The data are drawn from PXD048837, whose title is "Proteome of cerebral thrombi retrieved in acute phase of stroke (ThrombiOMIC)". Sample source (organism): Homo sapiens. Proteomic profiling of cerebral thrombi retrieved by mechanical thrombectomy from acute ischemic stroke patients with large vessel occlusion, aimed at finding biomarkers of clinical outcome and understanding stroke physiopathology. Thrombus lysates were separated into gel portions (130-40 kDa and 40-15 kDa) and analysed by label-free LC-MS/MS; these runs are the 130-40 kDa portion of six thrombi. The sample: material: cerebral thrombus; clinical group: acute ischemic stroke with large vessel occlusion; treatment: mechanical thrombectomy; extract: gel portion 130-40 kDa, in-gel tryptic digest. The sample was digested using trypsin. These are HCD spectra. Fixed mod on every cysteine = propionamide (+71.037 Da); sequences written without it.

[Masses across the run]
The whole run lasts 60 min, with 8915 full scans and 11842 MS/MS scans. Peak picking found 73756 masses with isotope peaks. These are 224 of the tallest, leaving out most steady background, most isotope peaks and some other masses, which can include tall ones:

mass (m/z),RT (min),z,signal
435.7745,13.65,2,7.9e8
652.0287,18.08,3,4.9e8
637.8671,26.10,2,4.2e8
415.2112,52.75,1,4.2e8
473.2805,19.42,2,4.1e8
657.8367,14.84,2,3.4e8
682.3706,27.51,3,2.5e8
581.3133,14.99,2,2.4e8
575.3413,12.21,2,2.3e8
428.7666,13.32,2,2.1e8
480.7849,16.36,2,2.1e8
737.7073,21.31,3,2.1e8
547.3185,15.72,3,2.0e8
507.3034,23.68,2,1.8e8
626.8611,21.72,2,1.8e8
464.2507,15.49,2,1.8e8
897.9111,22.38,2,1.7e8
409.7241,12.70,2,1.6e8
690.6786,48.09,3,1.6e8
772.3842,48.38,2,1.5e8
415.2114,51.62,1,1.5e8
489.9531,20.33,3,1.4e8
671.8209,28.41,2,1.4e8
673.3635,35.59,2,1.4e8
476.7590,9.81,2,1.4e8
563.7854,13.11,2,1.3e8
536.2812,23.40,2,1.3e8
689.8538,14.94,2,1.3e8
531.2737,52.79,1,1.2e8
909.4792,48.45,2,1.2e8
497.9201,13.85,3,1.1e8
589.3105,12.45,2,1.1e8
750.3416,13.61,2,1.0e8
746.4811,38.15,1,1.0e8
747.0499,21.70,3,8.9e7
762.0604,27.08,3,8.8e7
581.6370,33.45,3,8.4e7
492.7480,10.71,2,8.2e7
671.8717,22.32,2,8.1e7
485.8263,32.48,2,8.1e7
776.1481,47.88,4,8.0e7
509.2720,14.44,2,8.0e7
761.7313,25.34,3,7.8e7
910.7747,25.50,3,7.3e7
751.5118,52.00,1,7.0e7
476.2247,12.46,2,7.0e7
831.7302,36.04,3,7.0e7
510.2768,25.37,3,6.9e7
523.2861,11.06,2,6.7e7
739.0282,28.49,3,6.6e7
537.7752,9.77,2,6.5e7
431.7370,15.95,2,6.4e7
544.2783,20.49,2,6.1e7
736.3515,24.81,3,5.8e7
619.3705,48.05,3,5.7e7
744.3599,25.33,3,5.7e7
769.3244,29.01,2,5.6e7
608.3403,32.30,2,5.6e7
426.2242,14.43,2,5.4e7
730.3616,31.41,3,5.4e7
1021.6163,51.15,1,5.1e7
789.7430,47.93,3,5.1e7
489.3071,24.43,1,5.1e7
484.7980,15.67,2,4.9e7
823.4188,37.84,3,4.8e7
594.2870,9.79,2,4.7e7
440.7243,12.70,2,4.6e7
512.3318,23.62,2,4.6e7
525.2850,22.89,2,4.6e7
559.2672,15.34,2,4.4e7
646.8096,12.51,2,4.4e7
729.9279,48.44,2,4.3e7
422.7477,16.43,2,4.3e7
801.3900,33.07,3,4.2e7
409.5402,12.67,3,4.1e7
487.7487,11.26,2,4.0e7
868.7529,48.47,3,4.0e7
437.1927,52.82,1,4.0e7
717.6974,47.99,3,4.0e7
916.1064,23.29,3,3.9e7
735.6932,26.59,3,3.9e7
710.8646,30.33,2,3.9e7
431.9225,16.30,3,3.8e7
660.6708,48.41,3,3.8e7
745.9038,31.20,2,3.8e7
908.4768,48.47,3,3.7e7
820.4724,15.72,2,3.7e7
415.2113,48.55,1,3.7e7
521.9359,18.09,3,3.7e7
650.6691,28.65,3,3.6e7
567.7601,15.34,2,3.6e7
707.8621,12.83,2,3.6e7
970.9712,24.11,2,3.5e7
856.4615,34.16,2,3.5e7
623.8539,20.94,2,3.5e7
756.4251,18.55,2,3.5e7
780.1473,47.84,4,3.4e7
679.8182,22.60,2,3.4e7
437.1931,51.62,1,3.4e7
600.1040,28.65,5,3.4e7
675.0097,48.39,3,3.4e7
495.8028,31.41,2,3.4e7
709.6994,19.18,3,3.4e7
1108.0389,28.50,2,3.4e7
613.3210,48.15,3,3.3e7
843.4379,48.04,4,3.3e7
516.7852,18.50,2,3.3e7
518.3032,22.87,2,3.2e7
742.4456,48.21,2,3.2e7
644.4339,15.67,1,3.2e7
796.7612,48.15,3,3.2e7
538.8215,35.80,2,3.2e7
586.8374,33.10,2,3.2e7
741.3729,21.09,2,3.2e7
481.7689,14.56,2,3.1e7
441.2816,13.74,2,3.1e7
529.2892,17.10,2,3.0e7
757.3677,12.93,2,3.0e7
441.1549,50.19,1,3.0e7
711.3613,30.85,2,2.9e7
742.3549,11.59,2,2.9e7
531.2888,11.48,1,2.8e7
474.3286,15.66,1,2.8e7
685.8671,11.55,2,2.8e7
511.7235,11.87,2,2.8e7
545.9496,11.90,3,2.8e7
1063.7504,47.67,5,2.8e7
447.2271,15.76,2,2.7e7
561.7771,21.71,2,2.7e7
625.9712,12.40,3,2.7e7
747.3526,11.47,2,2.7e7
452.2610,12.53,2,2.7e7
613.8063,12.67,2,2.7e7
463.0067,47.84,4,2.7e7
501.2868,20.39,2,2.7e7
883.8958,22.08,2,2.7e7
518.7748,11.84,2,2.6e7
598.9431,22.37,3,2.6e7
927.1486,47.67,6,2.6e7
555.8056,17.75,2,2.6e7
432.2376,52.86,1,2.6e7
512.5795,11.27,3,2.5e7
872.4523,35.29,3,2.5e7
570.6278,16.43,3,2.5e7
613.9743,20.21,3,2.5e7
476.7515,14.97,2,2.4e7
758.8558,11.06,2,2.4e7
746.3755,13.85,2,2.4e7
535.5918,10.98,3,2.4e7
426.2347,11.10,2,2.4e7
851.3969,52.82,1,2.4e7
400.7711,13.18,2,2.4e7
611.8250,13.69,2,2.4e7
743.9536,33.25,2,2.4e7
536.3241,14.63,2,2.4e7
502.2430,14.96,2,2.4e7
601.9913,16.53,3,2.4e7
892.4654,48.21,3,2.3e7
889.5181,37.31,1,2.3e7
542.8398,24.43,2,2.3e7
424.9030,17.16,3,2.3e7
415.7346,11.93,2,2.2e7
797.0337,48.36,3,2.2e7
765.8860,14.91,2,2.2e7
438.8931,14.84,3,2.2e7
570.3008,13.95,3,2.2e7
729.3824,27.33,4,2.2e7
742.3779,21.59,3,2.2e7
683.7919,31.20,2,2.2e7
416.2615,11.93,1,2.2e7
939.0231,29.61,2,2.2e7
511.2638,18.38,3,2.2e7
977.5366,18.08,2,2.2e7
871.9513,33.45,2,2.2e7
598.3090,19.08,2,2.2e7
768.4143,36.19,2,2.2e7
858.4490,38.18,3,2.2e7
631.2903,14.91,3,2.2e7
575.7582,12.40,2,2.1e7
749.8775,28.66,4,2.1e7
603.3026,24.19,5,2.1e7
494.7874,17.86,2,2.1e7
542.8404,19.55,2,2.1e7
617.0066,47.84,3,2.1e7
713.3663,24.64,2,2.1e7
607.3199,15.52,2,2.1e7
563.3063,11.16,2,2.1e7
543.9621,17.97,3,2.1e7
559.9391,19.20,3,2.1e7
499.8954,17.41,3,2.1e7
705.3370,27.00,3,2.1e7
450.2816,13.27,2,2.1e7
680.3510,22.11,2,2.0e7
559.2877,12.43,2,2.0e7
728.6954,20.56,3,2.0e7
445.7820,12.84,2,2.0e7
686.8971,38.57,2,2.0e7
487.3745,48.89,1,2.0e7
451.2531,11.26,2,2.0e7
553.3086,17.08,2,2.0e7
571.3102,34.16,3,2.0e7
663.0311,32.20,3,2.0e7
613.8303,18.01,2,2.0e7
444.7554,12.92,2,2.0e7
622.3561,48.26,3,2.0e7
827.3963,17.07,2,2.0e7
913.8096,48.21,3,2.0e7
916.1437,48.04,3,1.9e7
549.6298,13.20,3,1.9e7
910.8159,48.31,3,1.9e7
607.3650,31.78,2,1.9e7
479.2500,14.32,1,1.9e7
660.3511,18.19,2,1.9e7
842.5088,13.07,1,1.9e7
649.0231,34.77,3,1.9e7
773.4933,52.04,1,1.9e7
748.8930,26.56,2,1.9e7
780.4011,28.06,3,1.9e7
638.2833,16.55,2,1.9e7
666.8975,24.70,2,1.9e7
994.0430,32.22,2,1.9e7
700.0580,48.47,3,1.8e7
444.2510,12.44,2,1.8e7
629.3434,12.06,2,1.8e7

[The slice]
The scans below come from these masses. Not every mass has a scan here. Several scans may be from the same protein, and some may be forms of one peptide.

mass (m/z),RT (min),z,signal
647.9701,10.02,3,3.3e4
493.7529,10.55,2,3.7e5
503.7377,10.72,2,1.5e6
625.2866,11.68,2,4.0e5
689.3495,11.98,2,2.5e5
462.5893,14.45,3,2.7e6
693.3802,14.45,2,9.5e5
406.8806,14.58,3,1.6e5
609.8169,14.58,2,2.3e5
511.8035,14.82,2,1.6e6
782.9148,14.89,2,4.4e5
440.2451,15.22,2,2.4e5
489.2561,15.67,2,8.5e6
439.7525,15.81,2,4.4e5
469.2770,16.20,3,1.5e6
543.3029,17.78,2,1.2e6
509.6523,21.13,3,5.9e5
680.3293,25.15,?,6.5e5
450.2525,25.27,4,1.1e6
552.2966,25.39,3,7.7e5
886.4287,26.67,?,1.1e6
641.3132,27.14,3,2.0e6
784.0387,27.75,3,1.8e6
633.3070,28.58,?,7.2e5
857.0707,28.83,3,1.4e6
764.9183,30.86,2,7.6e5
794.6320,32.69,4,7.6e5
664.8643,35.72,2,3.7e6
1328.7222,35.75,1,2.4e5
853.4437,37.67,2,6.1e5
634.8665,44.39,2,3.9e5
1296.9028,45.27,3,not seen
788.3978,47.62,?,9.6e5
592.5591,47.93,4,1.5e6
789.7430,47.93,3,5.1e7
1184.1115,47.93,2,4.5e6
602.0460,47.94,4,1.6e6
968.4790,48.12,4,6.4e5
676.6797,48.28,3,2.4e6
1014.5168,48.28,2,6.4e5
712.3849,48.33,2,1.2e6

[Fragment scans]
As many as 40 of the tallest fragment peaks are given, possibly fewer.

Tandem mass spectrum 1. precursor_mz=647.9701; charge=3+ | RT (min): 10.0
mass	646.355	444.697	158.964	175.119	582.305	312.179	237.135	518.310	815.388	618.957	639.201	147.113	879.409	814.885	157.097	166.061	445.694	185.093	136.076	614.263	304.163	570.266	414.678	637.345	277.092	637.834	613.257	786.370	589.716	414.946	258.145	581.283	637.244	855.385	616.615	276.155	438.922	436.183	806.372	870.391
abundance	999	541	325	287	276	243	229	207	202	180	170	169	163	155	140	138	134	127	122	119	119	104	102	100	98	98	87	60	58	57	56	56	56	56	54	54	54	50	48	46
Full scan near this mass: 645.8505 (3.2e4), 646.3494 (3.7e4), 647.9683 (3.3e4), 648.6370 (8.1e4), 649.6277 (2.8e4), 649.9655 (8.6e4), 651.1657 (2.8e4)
Peaks accounted for:
- 147.113: y1 +K
- 276.155: y2 +E
- 786.370: y13^2+
- 814.885: y14^2+ +G
- 879.409: y15^2+ +E
- 618.957: y16^3+ +P
- 185.093: b2 +SP
- 258.145: y2-18
- 806.372: y14-17^2+
- 870.391: y15-18^2+
- 157.097: a2
- 136.076: imm Y
- 815.388: y14^2+ M+1
Proposed peptide: SPEGEQEDRPGLHAYEK
Probability: 0.90

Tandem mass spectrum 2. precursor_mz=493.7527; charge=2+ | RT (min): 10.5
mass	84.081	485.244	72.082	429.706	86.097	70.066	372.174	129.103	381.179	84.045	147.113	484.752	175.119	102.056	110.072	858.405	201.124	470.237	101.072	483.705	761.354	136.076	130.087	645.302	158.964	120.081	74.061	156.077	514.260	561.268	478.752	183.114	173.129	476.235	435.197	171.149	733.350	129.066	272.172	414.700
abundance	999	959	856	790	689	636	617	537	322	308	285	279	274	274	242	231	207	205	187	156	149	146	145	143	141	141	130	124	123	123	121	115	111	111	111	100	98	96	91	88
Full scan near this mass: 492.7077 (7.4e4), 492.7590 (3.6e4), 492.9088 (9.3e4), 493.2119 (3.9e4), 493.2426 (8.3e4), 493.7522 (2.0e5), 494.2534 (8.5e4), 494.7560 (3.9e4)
Peaks accounted for:
- 175.119: y1 +R
- 272.172: y2 +P
- 761.354: y7
- 381.179: y7^2+
- 858.405: y8 +P
- 429.706: y8^2+
- 372.174: y7-18^2+
- 484.752: precursor-18^2+
- 485.244: precursor-17^2+
- 70.066: imm P
- 84.045: imm E-18
- 84.081: imm K-17
- 102.056: imm E
Proposed peptide: KPEDSSAPR
Probability: 0.90

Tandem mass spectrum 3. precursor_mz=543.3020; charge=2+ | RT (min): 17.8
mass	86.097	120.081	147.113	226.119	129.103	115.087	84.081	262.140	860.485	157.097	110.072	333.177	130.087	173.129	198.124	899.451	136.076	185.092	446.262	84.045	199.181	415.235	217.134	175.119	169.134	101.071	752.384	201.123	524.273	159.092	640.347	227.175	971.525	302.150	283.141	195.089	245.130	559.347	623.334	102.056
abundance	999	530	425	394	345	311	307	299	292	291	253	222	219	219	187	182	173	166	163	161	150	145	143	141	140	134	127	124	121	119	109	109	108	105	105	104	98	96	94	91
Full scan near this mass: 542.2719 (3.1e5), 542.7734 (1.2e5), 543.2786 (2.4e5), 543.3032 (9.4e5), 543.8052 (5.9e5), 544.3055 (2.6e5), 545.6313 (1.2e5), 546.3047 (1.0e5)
Peaks accounted for:
- 147.113: y1 +K
- 262.140: y2 +D
- 333.177: y3 +A
- 446.262: y4 +I
- 559.347: y5 +L
- 860.485: y8 +GPF
- 226.119: b2 +PQ
- 283.141: b3 +G
- 640.347: b6 +PFL
- 129.103: y1-18
- 130.087: y1-17
- 971.525: y9-17
- 198.124: a2
- 199.181: int LI-28
- 217.134: int PF-28
- 227.175: int LI
- 245.130: int PF
- 302.150: int GPF
- 415.235: int GPFL
- 84.045: imm Q-17
- 84.081: imm K-17
- 86.097: imm L/I
- 101.071: imm Q
- 120.081: imm F
Proposed peptide: PQGPFLIADK
Probability: 0.99

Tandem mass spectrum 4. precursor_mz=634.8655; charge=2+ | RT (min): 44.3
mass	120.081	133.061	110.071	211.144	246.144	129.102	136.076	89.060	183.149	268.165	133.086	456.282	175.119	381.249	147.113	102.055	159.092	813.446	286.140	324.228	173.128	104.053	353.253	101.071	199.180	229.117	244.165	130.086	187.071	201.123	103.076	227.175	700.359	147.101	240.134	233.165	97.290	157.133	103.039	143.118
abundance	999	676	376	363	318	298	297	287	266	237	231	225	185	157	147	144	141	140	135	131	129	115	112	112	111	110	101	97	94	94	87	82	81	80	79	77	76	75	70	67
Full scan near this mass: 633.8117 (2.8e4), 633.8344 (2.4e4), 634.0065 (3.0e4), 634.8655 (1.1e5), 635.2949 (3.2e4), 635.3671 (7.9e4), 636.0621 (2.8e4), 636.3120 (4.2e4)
Peaks accounted for:
- 133.061: y1 +N
- 246.144: y2 +L
- 456.282: y4 +PI
- 187.071: b2 +EG
- 286.140: b3 +V
- 700.359: b7
- 813.446: b8 +I
- 229.117: y2-17
- 102.055: a1
- 268.165: int PGL
- 324.228: int LIP
- 381.249: int PGLI
- 120.081: imm F
Proposed peptide: EGVFPGLIPILN
Probability: 0.99

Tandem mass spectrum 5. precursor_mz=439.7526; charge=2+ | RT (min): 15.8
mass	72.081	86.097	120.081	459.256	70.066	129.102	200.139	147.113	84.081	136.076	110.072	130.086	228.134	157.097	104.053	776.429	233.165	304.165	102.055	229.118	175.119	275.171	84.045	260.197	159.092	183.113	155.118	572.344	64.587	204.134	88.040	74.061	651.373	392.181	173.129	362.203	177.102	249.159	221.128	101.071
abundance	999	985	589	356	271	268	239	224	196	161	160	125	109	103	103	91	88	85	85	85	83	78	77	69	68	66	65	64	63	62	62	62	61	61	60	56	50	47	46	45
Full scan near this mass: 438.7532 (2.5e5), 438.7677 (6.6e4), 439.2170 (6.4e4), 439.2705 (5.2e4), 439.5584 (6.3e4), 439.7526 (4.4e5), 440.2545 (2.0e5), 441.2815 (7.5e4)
Peaks accounted for:
- 147.113: y1 +K
- 260.197: y2 +I
- 651.373: y5 +VEY
- 228.134: b2 +NI
- 129.102: y1-18
- 130.086: y1-17
- 200.139: a2
- 229.118: int VE
- 392.181: int VEY
- 72.081: imm V
- 84.045: imm E-18
- 84.081: imm K-17
- 86.097: imm L/I
- 102.055: imm E
- 136.076: imm Y
Proposed peptide: NIVEYIK
Probability: 0.85
Probable second peptide in the scan: VGFLPSAGK/2 at m/z 438.25, with b2 157.097, y2 204.134, y3 275.171, b3 304.165, y4 362.203, y5 459.256, y6 572.344, y8 776.429

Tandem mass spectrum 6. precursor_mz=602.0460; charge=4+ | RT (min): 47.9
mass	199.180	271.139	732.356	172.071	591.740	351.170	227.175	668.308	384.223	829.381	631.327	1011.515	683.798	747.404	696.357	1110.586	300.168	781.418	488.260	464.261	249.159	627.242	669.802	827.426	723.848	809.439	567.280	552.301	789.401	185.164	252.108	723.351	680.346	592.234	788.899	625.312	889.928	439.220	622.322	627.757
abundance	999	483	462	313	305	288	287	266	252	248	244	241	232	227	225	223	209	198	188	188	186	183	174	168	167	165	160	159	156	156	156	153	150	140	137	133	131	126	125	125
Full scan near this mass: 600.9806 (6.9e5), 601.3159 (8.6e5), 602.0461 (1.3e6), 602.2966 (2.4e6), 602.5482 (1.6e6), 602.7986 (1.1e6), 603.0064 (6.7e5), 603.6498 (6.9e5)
Peaks accounted for:
- 439.220: y3 +YEK
- 552.301: y4 +L
- 827.426: y6 +FQ
- 732.356: y12^2+
- 788.899: y13^2+ +L
- 889.928: y15^2+ +SD
- 464.261: b4
- 829.381: b7 +YSD
- 591.740: b10^2+ +LSD(ca)
- 683.798: b12^2+ +AL
- 723.351: y12-18^2+
- 723.848: y12-17^2+
- 789.401: y13^2+ M+1
Proposed peptide: VNHLYSDLSDALVIFQLYEK and a calcium ion in place of two protons (+37.947 Da), position not fixed by the fragments
Probability: 0.40

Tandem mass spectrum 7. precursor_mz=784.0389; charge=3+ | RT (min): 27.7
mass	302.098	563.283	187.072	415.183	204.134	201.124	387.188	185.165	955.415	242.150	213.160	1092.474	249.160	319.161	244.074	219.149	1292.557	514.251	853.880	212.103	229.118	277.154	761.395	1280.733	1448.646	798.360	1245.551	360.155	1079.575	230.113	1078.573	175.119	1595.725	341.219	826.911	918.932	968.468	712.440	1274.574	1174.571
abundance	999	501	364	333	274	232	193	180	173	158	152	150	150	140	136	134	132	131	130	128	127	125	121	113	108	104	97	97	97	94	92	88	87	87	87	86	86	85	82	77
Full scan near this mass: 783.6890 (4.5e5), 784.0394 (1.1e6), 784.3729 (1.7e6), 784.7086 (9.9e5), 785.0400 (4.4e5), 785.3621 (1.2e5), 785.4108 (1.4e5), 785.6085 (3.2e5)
Peaks accounted for:
- 204.134: y2 +GK
- 319.161: y3 +D
- 563.283: y5 +PF
- 955.415: y9
- 1092.474: y10 +H
- 1292.557: y12 +AE
- 1448.646: y14 +GV
- 1595.725: y15 +F
- 798.360: y15^2+
- 918.932: y17^2+ +IQ
- 968.468: y18^2+ +V
- 187.072: b2 +DA
- 302.098: b3 +D
- 415.183: b4 +I
- 514.251: b5 +V
- 853.880: y16-17^2+
- 387.188: a4
- 185.165: int IV-28
- 201.124: int DI-28
- 213.160: int IV
- 229.118: int DI
- 242.150: int IQ
- 341.219: int VIQ
- 360.155: int PFD
Proposed peptide: DADIVIQFGVAEHGDGYPFDGK
Probability: 0.99

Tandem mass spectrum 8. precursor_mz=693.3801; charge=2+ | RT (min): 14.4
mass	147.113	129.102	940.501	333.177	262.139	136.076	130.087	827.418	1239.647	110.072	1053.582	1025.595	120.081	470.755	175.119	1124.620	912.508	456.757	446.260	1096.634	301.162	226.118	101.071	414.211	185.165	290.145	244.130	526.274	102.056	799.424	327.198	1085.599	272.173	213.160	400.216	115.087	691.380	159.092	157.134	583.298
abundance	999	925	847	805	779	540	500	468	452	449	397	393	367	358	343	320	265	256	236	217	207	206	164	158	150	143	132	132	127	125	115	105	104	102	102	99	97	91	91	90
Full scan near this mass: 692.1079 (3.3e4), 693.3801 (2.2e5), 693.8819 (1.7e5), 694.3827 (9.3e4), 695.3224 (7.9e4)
Compared with scan 3, this peptide measures about 300.16 Da heavier. Shared peaks include that scan's y1, y2, y3 and y4. Shifted by that mass: that scan's b2 to 526.274 (b5 here), b3 to 583.298 (b6 here), b6 to 940.501 (b9 here).
Peaks accounted for:
- 147.113: y1 +K
- 262.139: y2 +D
- 333.177: y3 +A
- 446.260: y4 +I
- 1085.599: y10
- 301.162: b3 +GSR
- 526.274: b5 +PQ
- 583.298: b6 +G
- 827.418: b8 +PF
- 414.211: b8^2+
- 940.501: b9 +L
- 470.755: b9^2+
- 1053.582: b10 +I
- 1124.620: b11 +A
- 1239.647: b12 +D
- 129.102: y1-18
- 130.087: y1-17
- 244.130: y2-18
- 799.424: a8
- 912.508: a9
- 1025.595: a10
- 226.118: int PQ
- 101.071: imm Q
- 120.081: imm F
Proposed peptide: GSRPQGPFLIADK
Probability: 0.99

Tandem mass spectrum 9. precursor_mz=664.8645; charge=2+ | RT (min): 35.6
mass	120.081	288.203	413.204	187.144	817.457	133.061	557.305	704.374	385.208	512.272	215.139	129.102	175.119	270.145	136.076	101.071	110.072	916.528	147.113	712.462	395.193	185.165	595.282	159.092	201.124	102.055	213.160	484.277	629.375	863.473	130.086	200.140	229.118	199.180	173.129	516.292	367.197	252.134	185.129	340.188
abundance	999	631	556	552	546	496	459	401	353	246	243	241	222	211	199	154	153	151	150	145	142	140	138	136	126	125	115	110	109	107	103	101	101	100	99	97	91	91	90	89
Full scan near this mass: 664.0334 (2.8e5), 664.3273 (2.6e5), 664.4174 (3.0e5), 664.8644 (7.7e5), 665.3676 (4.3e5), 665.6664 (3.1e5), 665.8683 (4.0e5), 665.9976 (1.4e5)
Peaks accounted for:
- 175.119: y1 +R
- 288.203: y2 +L
- 557.305: y5 +PGD
- 704.374: y6 +F
- 817.457: y7 +L
- 916.528: y8 +V
- 413.204: b4
- 512.272: b5 +V
- 395.193: b4-18
- 385.208: a4
- 484.277: a5
- 185.165: int LV-28
- 187.144: int TL-28
- 201.124: int DL-28
- 213.160: int LV
- 215.139: int TL
- 229.118: int DL
- 101.071: imm Q
- 120.081: imm F
Proposed peptide: (pyro)-QSTLVLFPGDLR
Probability: 0.99
Probable second peptide in the scan: THNLEPYFESFINNLR/3 at m/z 665.33, with y4 516.292, b5 595.282, y5 629.375, y7 863.473

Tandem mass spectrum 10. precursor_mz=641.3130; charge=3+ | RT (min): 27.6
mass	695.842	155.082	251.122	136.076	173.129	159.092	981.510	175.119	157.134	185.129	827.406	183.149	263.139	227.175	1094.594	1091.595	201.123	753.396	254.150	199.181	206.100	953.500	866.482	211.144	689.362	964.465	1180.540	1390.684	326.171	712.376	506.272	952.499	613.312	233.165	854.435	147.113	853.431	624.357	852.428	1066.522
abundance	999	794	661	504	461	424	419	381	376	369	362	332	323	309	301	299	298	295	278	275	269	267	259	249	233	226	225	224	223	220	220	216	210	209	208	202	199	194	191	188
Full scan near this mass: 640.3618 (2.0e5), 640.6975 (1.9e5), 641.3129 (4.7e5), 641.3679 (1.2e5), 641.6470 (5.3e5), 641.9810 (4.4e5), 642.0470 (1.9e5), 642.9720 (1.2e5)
Peaks accounted for:
- 175.119: y1 +R
- 613.312: y4 +FQY
- 712.376: y5 +V
- 827.406: y6 +D
- 964.465: y7 +H
- 1180.540: y9 +DT
- 1390.684: y11 +PL
- 695.842: y11^2+
- 251.122: a2
- 254.150: int PGV
- 326.171: int PLD
- 136.076: imm Y
Proposed peptide: MFPGVPLDTHDVFQYR
Probability: 0.90

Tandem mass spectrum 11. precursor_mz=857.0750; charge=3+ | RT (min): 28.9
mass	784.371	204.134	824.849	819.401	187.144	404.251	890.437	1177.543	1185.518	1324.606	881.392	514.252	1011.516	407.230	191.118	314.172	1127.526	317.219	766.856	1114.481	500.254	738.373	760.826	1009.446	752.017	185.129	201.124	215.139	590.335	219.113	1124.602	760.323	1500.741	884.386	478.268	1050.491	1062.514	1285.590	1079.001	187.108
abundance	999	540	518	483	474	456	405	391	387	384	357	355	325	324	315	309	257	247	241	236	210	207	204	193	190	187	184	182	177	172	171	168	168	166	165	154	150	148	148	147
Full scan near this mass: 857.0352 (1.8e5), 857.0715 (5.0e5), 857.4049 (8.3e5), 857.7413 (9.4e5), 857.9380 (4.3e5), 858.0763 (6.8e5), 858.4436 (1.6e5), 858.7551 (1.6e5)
Peaks accounted for:
- 204.134: y2 +GK
- 317.219: y3 +L
- 404.251: y4 +S
- 590.335: y5 +W
- 1062.514: y9
- 1177.543: y10 +D
- 1324.606: y11 +F
- 766.856: y13^2+ +AH
- 1050.491: y19^2+
- 1079.001: y20^2+ +G
- 1127.526: y21^2+ +P
- 752.017: y21^3+
- 784.371: y22^3+ +P
- 219.113: b2 +AF
- 187.108: y2-17
- 191.118: a2
Proposed peptide: AFPPGPGIQGDAHFDDDELWSLGK
Probability: 0.99

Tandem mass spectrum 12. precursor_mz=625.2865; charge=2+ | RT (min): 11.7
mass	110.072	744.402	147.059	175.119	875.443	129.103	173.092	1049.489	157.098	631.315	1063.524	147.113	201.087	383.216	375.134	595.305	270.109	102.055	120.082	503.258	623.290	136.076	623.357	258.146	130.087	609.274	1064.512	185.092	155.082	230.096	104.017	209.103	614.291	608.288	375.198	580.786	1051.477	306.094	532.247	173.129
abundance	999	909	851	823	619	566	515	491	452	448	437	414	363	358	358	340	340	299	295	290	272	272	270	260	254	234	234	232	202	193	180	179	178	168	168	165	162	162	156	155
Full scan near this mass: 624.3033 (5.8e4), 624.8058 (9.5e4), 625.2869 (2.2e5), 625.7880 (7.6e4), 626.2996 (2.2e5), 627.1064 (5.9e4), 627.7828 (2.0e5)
Peaks accounted for:
- 175.119: y1 +R
- 375.198: y3 +AE
- 503.258: y4 +Q
- 631.315: y5 +Q
- 744.402: y6 +L
- 875.443: y7 +M
- 1049.489: y8 +C
- 201.087: b2 +AE
- 375.134: b3 +C
- 614.291: y5-17
- 173.092: a2
- 102.055: imm E
Proposed peptide: AECMLQQAER
Probability: 0.99

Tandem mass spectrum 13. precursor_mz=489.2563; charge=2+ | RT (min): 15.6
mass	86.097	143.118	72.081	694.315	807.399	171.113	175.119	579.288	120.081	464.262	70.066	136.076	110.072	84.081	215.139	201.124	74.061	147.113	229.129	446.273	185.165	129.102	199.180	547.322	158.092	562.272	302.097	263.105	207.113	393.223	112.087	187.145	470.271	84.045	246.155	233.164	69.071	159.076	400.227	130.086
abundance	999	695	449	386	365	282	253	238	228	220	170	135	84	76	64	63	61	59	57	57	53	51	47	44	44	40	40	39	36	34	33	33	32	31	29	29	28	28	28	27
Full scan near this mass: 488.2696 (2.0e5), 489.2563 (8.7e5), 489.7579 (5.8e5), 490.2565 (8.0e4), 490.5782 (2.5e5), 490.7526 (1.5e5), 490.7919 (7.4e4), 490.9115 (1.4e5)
Peaks accounted for:
- 175.119: y1 +R
- 246.155: y2 +A
- 393.223: y3 +F
- 464.262: y4 +A
- 579.288: y5 +D
- 694.315: y6 +D
- 807.399: y7 +I
- 171.113: b2 +AV
- 158.092: y1-17
- 229.129: y2-17
- 143.118: a2
- 302.097: int DDA
- 72.081: imm V
- 86.097: imm L/I
- 112.087: imm R-17
- 120.081: imm F
Proposed peptide: AVIDDAFAR
Probability: 0.99

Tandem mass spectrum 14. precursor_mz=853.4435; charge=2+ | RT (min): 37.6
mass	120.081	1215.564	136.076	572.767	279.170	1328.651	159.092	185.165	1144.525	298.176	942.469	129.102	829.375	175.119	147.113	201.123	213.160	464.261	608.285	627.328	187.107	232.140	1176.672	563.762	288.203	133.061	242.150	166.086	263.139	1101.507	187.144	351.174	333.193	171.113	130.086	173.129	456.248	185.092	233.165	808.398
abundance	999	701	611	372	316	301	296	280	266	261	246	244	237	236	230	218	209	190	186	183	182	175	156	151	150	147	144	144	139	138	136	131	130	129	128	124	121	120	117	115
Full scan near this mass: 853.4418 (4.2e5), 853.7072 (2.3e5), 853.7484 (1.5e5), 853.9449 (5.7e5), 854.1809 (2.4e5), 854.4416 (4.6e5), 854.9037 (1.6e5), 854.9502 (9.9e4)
Peaks accounted for:
- 166.086: y1 +F
- 279.170: y2 +I
- 351.174: b3 +VNH
- 464.261: b4 +L
- 627.328: b5 +Y
- 829.375: b7 +SD
- 942.469: b8 +L
- 1144.525: b10 +SD
- 572.767: b10^2+
- 1215.564: b11 +A
- 608.285: b11^2+
- 1328.651: b12 +L
- 563.762: b10-18^2+
- 173.129: int LS-28
- 185.165: int LV-28
- 201.123: int LS
- 213.160: int LV
- 120.081: imm F
- 136.076: imm Y
Proposed peptide: VNHLYSDLSDALVIF
Probability: 0.99

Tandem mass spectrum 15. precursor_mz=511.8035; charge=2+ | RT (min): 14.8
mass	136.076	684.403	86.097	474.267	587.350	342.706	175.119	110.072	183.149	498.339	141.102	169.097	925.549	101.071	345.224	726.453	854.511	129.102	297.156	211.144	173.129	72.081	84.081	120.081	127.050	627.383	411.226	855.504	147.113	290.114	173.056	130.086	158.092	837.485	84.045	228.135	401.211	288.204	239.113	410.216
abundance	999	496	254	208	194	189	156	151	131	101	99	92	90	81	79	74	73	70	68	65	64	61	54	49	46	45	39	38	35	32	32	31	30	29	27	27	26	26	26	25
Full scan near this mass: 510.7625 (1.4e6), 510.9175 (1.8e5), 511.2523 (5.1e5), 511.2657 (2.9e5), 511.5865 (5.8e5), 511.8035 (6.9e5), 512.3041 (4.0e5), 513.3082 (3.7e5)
Peaks accounted for:
- 175.119: y1 +R
- 288.204: y2 +L
- 498.339: y4 +PL
- 627.383: y5 +E
- 726.453: y6 +V
- 854.511: y7 +Q
- 925.549: y8 +A
- 169.097: b2 +PA
- 297.156: b3 +Q
- 158.092: y1-17
- 837.485: y7-17
- 141.102: a2
- 72.081: imm V
- 84.045: imm E-18
- 86.097: imm L/I
- 101.071: imm Q
Proposed peptide: PAQVEPLLR
Probability: 0.99

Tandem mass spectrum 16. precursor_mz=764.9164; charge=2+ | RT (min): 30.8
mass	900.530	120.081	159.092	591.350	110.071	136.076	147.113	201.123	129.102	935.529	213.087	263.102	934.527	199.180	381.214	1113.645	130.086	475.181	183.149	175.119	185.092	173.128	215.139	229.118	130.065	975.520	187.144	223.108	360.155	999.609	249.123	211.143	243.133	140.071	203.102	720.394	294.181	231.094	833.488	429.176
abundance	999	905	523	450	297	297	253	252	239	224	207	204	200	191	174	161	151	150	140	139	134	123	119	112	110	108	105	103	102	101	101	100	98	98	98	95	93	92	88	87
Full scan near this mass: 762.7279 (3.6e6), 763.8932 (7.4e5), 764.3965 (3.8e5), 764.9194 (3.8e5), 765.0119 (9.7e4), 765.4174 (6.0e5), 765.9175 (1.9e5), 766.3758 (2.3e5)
Peaks accounted for:
- 900.530: y8
- 999.609: y9 +V
- 1113.645: y10 +N
- 120.081: imm F
- 159.092: imm W
Proposed peptide: TAGWNVPIGTLRPF
Probability: 0.60

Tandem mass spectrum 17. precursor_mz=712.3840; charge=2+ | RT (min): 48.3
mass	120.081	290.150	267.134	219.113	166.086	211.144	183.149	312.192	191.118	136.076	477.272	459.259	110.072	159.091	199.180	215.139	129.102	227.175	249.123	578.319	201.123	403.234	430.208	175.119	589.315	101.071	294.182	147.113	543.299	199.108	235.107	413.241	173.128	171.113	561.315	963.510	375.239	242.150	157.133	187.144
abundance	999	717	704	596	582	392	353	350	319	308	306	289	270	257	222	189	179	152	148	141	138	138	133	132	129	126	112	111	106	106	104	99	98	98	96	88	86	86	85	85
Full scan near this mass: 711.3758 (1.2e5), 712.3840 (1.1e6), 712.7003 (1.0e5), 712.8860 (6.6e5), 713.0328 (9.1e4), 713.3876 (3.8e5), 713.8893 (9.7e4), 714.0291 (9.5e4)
Peaks accounted for:
- 166.086: y1 +F
- 267.134: y2 +T
- 477.272: y4 +PL
- 578.319: y5 +T
- 219.113: b2 +AF
- 290.150: b3 +A
- 403.234: b4 +L
- 589.315: b5 +W
- 249.123: y2-18
- 459.259: y4-18
- 191.118: a2
- 375.239: a4
- 561.315: a5
- 171.113: int AV
- 173.128: int VT-28
- 183.149: int PL-28
- 187.144: int LT-28
- 199.108: int TP
- 201.123: int VT
- 211.144: int PL
- 215.139: int LT
- 294.182: int TPL-18
- 312.192: int TPL
- 413.241: int TPLT
- 120.081: imm F
- 159.091: imm W
Proposed peptide: AFALWSAVTPLTF
Probability: 0.99

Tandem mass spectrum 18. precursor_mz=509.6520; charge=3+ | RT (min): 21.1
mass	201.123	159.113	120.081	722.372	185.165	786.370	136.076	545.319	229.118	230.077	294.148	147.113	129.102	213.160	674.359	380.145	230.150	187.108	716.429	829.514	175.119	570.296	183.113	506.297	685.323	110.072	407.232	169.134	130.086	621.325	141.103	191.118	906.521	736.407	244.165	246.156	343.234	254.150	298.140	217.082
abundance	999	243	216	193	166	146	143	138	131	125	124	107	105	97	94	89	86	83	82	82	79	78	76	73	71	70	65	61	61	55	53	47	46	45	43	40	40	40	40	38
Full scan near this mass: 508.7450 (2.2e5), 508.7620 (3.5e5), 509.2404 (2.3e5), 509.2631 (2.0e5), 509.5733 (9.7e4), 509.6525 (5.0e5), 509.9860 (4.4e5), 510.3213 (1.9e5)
Peaks accounted for:
- 147.113: y1 +K
- 736.407: y7
- 906.521: y9 +GI
- 213.160: b2 +VI
- 129.102: y1-18
- 130.086: y1-17
- 185.165: a2
- 110.072: imm H
Proposed peptide: VIVIPVGIGPHANLK
Probability: 0.90

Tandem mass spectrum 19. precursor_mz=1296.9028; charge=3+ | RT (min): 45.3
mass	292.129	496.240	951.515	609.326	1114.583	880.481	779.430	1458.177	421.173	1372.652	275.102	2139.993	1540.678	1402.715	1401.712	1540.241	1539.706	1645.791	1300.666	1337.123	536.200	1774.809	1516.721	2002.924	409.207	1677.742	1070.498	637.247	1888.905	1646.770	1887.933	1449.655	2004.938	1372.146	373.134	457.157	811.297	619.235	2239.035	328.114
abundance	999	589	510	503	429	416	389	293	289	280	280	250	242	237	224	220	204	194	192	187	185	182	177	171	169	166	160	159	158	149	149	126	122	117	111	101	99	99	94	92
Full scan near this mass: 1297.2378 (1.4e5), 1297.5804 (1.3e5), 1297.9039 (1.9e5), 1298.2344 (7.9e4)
Peaks accounted for:
- 409.207: y3 +FDK
- 496.240: y4 +S
- 609.326: y5 +L
- 779.430: y7 +GI
- 880.481: y8 +T
- 951.515: y9 +A
- 1114.583: y10 +Y
- 1300.666: y11 +W
- 1401.712: y12 +T
- 1516.721: y13 +D
- 1645.791: y14 +E
- 1774.809: y15 +E
- 2002.924: y17 +DL
- 2139.993: y18 +H
- 1070.498: y18^2+
- 2239.035: y19 +V
- 1372.146: y25^2+
- 1458.177: y27^2+ +GD
- 1539.706: y28^2+ +Y
- 292.129: b2 +YQ
- 421.173: b3 +E
- 536.200: b4 +D
- 637.247: b5 +T
- 811.297: b6 +C
- 1449.655: y27-17^2+
- 275.102: b2-17
- 619.235: b5-18
- 373.134: int QED
- 1372.652: y25^2+ M+1
- 1402.715: y12 M+1
Proposed peptide: YQEDTCYGDAGSAFAVHDLEEDTWYATGILSFDK
Probability: 0.99

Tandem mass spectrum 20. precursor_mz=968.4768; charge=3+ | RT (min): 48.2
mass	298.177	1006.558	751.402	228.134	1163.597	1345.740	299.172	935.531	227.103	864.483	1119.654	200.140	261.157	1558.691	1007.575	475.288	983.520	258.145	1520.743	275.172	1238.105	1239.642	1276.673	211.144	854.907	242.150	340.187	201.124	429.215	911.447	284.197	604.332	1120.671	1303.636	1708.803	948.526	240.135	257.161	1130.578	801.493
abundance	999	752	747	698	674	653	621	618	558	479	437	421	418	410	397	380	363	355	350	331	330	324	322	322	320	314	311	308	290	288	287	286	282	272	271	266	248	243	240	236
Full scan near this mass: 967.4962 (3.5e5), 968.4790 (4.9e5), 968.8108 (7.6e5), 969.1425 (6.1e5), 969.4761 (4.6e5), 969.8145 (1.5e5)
Peaks accounted for: none made
Proposed peptide: no peptide assigned

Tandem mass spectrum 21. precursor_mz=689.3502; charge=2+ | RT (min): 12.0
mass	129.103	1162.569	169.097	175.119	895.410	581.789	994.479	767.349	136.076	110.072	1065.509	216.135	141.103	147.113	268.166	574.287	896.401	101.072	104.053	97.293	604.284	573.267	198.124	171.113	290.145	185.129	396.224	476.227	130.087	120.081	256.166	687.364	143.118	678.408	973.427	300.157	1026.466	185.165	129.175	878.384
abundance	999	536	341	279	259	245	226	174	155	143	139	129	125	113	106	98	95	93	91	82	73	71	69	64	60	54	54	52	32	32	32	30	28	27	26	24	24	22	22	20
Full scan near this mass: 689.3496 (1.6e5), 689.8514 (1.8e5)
Peaks accounted for:
- 175.119: y1 +R
- 290.145: y2 +D
- 476.227: y3 +W
- 604.284: y4 +Q
- 767.349: y5 +Y
- 895.410: y6 +Q
- 994.479: y7 +V
- 1065.509: y8 +A
- 1162.569: y9 +P
- 581.789: y9^2+
- 216.135: b2 +SK
- 878.384: y6-17
- 198.124: b2-18
- 141.103: int PA-28
- 143.118: int AV-28
- 169.097: int PA
- 171.113: int AV
- 268.166: int PAV
- 396.224: int PAVQ
- 101.072: imm Q
- 136.076: imm Y
Proposed peptide: SKPAVQYQWDR
Probability: 0.99

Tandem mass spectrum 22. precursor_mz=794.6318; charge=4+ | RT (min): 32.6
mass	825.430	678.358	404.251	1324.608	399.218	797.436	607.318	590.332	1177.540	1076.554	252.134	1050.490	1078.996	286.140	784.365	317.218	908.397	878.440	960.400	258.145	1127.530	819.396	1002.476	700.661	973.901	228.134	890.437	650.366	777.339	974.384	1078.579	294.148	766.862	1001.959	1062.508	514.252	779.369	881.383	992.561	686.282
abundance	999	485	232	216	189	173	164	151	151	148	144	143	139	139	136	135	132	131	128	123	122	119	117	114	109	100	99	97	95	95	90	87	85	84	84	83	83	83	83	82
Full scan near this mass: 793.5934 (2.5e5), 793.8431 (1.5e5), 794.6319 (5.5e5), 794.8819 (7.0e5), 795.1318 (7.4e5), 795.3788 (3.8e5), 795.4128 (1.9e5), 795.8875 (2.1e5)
Compared with scan 11, the neutral mass is about 606.29 Da heavier. The peaks in common include scan 11's y9, y10, y11, y13^2+, y19^2+, y20^2+, y21^2+ and y22^3+.
Peaks accounted for:
- 317.218: y3 +LGK
- 404.251: y4 +S
- 590.332: y5 +W
- 1062.508: y9
- 1177.540: y10 +D
- 1324.608: y11 +F
- 766.862: y13^2+ +AH
- 1001.959: y18^2+
- 1050.490: y19^2+ +P
- 700.661: y19^3+
- 1078.996: y20^2+ +G
- 1127.530: y21^2+ +P
- 784.365: y22^3+ +P
- 286.140: b3 +DGL
- 399.218: b4 +L
- 607.318: b6 +AH
- 678.358: b7 +A
- 825.430: b8 +F
- 1076.554: b11 +PPG
- 908.397: y16-17^2+
- 258.145: a3
- 650.366: a7
- 797.436: a8
- 252.134: int PPG
Proposed peptide: DGLLAHAFPPGPGIQGDAHFDDDELWSLGK
Probability: 0.99

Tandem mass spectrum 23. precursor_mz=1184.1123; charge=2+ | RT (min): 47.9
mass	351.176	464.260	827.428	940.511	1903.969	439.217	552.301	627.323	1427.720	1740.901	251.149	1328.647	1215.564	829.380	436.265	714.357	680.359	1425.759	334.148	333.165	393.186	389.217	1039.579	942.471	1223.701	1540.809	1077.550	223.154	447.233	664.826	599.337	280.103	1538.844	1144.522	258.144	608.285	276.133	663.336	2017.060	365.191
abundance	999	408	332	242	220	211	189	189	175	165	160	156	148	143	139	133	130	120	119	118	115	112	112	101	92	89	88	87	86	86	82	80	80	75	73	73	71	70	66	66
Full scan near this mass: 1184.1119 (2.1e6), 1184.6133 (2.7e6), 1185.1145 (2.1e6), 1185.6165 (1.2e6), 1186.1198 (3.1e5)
Against scan 14, the neutral mass is about 661.34 Da heavier. Recurring here: scan 14's b4, b5, b7, b8, b10, b11, b11^2+ and b12. Shifted by that mass: that scan's y1 to 827.428 (y6 here), y2 to 940.511 (y7 here).
Peaks accounted for:
- 439.217: y3 +YEK
- 552.301: y4 +L
- 680.359: y5 +Q
- 827.428: y6 +F
- 940.511: y7 +I
- 1039.579: y8 +V
- 1223.701: y10 +AL
- 1425.759: y12 +SD
- 1538.844: y13 +L
- 1740.901: y15 +SD
- 1903.969: y16 +Y
- 2017.060: y17 +L
- 1077.550: y18^2+ +H
- 351.176: b3 +VNH
- 464.260: b4 +L
- 627.323: b5 +Y
- 714.357: b6 +S
- 829.380: b7 +D
- 942.471: b8 +L
- 1144.522: b10 +SD
- 1215.564: b11 +A
- 608.285: b11^2+
- 1328.647: b12 +L
- 664.826: b12^2+
- 1427.720: b13 +V
- 1540.809: b14 +I
- 258.144: y2-18
- 663.336: y5-17
- 333.165: b3-18
- 334.148: b3-17
- 447.233: b4-17
- 436.265: a4
- 223.154: int HL-28
- 251.149: int HL
- 276.133: int FQ
- 365.191: int NHL
- 389.217: int IFQ
Proposed peptide: VNHLYSDLSDALVIFQLYEK
Probability: 0.99

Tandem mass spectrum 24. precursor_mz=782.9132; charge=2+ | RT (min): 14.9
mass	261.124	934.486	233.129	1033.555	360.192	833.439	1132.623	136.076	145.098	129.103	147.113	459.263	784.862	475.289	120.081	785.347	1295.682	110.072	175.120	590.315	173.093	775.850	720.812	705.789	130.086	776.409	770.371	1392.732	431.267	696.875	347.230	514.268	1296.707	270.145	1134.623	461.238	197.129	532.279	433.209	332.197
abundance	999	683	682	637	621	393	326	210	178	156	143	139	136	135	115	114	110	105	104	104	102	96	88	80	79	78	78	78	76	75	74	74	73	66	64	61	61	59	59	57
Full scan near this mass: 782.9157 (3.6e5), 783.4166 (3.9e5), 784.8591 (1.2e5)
Peaks accounted for:
- 147.113: y1 +K
- 347.230: y3 +TV
- 475.289: y4 +Q
- 590.315: y5 +D
- 776.409: y7 +SV
- 833.439: y8 +G
- 934.486: y9 +T
- 1033.555: y10 +V
- 1132.623: y11 +V
- 1295.682: y12 +Y
- 1392.732: y13 +P
- 696.875: y13^2+
- 173.093: b2 +TA
- 270.145: b3 +P
- 433.209: b4 +Y
- 532.279: b5 +V
- 129.103: y1-18
- 130.086: y1-17
- 514.268: b5-18
- 145.098: a2
- 233.129: int PY-28
- 261.124: int PY
- 360.192: int PYV
- 459.263: int PYVV
- 136.076: imm Y
Proposed peptide: TAPYVVTGSVDQTVK
Probability: 0.99

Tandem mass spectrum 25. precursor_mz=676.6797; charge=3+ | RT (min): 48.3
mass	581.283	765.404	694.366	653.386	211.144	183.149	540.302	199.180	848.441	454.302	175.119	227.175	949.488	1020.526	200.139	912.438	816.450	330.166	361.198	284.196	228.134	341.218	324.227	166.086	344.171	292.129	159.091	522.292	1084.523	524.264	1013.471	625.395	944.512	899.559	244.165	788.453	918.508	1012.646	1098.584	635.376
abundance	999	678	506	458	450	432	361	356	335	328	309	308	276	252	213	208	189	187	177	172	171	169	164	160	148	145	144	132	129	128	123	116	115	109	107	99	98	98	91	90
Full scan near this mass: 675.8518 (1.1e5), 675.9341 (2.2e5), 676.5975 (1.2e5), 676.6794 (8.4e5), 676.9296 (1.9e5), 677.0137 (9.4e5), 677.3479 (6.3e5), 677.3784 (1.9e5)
Peaks accounted for:
- 175.119: y1 +R
- 361.198: y2 +W
- 524.264: y3 +Y
- 581.283: y4 +G
- 694.366: y5 +L
- 765.404: y6 +A
- 912.438: y7 +M(ox)
- 1084.523: y9 +AT
- 211.144: b2 +PL
- 324.227: b3 +L
- 540.302: b5 +TD
- 653.386: b6 +L
- 816.450: b7 +Y
- 944.512: b8 +Q
- 344.171: y2-17
- 848.441: y7-64
- 949.488: y8-64
- 1020.526: y9-64
- 522.292: b5-18
- 635.376: b6-18
- 1098.584: b10-18
- 183.149: a2
- 625.395: a6
- 788.453: a7
- 199.180: int LL-28
- 227.175: int LL
- 292.129: int YQ
- 330.166: int LTD
- 159.091: imm W
Proposed peptide: PLLTDLYQATM(ox)ALGYWR
Probability: 0.99

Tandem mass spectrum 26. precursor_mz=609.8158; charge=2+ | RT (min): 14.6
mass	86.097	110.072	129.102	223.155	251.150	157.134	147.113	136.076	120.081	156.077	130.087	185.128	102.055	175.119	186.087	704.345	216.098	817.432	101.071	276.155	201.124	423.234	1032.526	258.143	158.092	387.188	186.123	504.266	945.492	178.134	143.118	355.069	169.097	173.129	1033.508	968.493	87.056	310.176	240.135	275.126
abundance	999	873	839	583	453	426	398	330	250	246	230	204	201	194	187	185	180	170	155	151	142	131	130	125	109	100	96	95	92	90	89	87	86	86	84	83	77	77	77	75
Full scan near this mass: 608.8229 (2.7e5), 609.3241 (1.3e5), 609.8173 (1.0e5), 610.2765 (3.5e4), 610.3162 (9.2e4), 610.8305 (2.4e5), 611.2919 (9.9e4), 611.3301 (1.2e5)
Peaks accounted for:
- 147.113: y1 +K
- 276.155: y2 +E
- 504.266: y4 +VE
- 258.143: b2 +KE
- 387.188: b3 +E
- 129.102: y1-18
- 130.087: y1-17
- 240.135: b2-18
- 101.071: imm Q
- 102.055: imm E
Proposed peptide: KEEVTQVEEK
Probability: 0.85

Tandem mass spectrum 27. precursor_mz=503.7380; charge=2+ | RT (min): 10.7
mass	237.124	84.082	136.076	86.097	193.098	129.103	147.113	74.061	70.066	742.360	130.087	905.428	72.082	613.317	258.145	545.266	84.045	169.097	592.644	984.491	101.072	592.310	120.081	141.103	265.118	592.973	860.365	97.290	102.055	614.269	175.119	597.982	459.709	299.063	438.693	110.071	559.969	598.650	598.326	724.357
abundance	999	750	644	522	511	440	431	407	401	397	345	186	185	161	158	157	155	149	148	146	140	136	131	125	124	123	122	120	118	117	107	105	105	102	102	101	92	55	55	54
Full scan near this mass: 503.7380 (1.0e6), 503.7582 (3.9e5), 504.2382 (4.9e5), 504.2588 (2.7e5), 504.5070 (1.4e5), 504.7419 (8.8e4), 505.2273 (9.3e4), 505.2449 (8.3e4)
Peaks accounted for:
- 147.113: y1 +K
- 545.266: b5
- 860.365: b8 +EGE
- 129.103: y1-18
- 130.087: y1-17
- 258.145: y2-18
- 101.072: a1
- 72.082: imm V
- 74.061: imm T
- 84.045: imm E-18
- 84.082: imm K-17
- 102.055: imm E
Proposed peptide: QVSTEEGEK
Probability: 0.60

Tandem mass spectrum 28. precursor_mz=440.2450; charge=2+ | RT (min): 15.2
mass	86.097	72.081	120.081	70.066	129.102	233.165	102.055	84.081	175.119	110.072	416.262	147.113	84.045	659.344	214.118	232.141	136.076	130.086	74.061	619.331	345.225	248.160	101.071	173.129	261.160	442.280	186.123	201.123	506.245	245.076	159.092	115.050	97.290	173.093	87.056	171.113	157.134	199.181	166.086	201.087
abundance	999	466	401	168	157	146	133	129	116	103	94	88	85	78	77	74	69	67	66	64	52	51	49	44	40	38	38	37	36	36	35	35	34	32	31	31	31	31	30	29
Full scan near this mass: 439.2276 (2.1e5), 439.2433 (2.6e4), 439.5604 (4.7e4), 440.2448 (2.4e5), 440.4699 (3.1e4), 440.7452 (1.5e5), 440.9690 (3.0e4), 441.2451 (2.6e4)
Peaks accounted for:
- 147.113: y1 +K
- 248.160: y2 +T
- 506.245: y4 +EE
- 619.331: y5 +L
- 261.160: b2 +LF
- 129.102: y1-18
- 130.086: y1-17
- 233.165: a2
- 74.061: imm T
- 84.045: imm E-18
- 84.081: imm K-17
- 86.097: imm L/I
- 102.055: imm E
- 120.081: imm F
Proposed peptide: LFLEETK
Probability: 0.95

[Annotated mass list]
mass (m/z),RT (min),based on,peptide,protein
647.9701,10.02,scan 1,SPEGEQEDRPGLHAYEK,LSP1
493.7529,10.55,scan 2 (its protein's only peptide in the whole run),KPEDSSAPR,HS3ST4 (rests on one peptide)
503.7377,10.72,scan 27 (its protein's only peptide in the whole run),QVSTEEGEK (uncertain),"RERG, if the peptide is right (rests on one peptide)"
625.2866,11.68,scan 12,AECMLQQAER,LCP1
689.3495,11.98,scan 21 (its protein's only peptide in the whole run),SKPAVQYQWDR,ESAM (rests on one peptide)
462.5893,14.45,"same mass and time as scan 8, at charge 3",GSRPQGPFLIADK,MMP9
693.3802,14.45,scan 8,GSRPQGPFLIADK,MMP9
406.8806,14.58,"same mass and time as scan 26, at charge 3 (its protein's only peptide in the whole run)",KEEVTQVEEK,RYR3 (rests on one peptide)
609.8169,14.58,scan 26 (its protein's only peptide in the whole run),KEEVTQVEEK,RYR3 (rests on one peptide)
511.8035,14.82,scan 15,PAQVEPLLR,NAPRT
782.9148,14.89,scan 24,TAPYVVTGSVDQTVK,PAFAH1B1
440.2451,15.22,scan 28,LFLEETK,APOB
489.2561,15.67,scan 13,AVIDDAFAR,MMP9
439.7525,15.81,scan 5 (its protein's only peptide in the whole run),NIVEYIK,CLEC1B (rests on one peptide)
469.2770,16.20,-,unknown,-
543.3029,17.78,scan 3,PQGPFLIADK,MMP9
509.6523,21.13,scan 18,VIVIPVGIGPHANLK,VWF
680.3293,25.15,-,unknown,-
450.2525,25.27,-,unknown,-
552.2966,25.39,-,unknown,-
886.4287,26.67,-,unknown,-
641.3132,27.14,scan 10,MFPGVPLDTHDVFQYR,MMP9
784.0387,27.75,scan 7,DADIVIQFGVAEHGDGYPFDGK,MMP9
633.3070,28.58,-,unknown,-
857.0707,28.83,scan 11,AFPPGPGIQGDAHFDDDELWSLGK,MMP9
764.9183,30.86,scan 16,TAGWNVPIGTLRPF (uncertain),"LTF, if the peptide is right"
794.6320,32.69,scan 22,DGLLAHAFPPGPGIQGDAHFDDDELWSLGK,MMP9
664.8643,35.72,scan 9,(pyro)-QSTLVLFPGDLR,MMP9
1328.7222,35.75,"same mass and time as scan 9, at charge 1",(pyro)-QSTLVLFPGDLR,MMP9
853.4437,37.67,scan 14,VNHLYSDLSDALVIF,LCP1
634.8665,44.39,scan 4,EGVFPGLIPILN,GCLC
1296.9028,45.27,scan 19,YQEDTCYGDAGSAFAVHDLEEDTWYATGILSFDK,HP
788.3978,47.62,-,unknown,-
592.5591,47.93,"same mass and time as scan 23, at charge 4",VNHLYSDLSDALVIFQLYEK,LCP1
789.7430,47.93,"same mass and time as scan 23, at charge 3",VNHLYSDLSDALVIFQLYEK,LCP1
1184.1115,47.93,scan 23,VNHLYSDLSDALVIFQLYEK,LCP1
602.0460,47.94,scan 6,VNHLYSDLSDALVIFQLYEK + a calcium ion in place of two protons (+37.947 Da) (site open) (only a guess),"LCP1, if the peptide is right"
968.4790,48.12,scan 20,unknown,-
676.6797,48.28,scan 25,PLLTDLYQATM(ox)ALGYWR,NAPRT
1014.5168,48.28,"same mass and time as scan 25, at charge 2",PLLTDLYQATM(ox)ALGYWR,NAPRT
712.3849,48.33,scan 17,AFALWSAVTPLTF,MMP9

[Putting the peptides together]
- Scans 3, 7, 8, 9, 10, 11, 13, 17 and 22: 9 peptides of Matrix metalloproteinase-9 (MMP9, P14780). These scans cover residues 25-36, 135-156, 163-214, 547-559 and 653-668 of its 707 residues.
- Scans 12, 14 and 23: 3 peptides of Plastin-2 (LCP1, P13796). These scans cover residues 334-343 and 413-432 of its 627 residues. Scan 6 may belong here too.
- Scans 15 and 25: 2 peptides of Nicotinate phosphoribosyltransferase (NAPRT, Q6XQN6). These scans cover residues 15-31 and 467-475 of its 538 residues.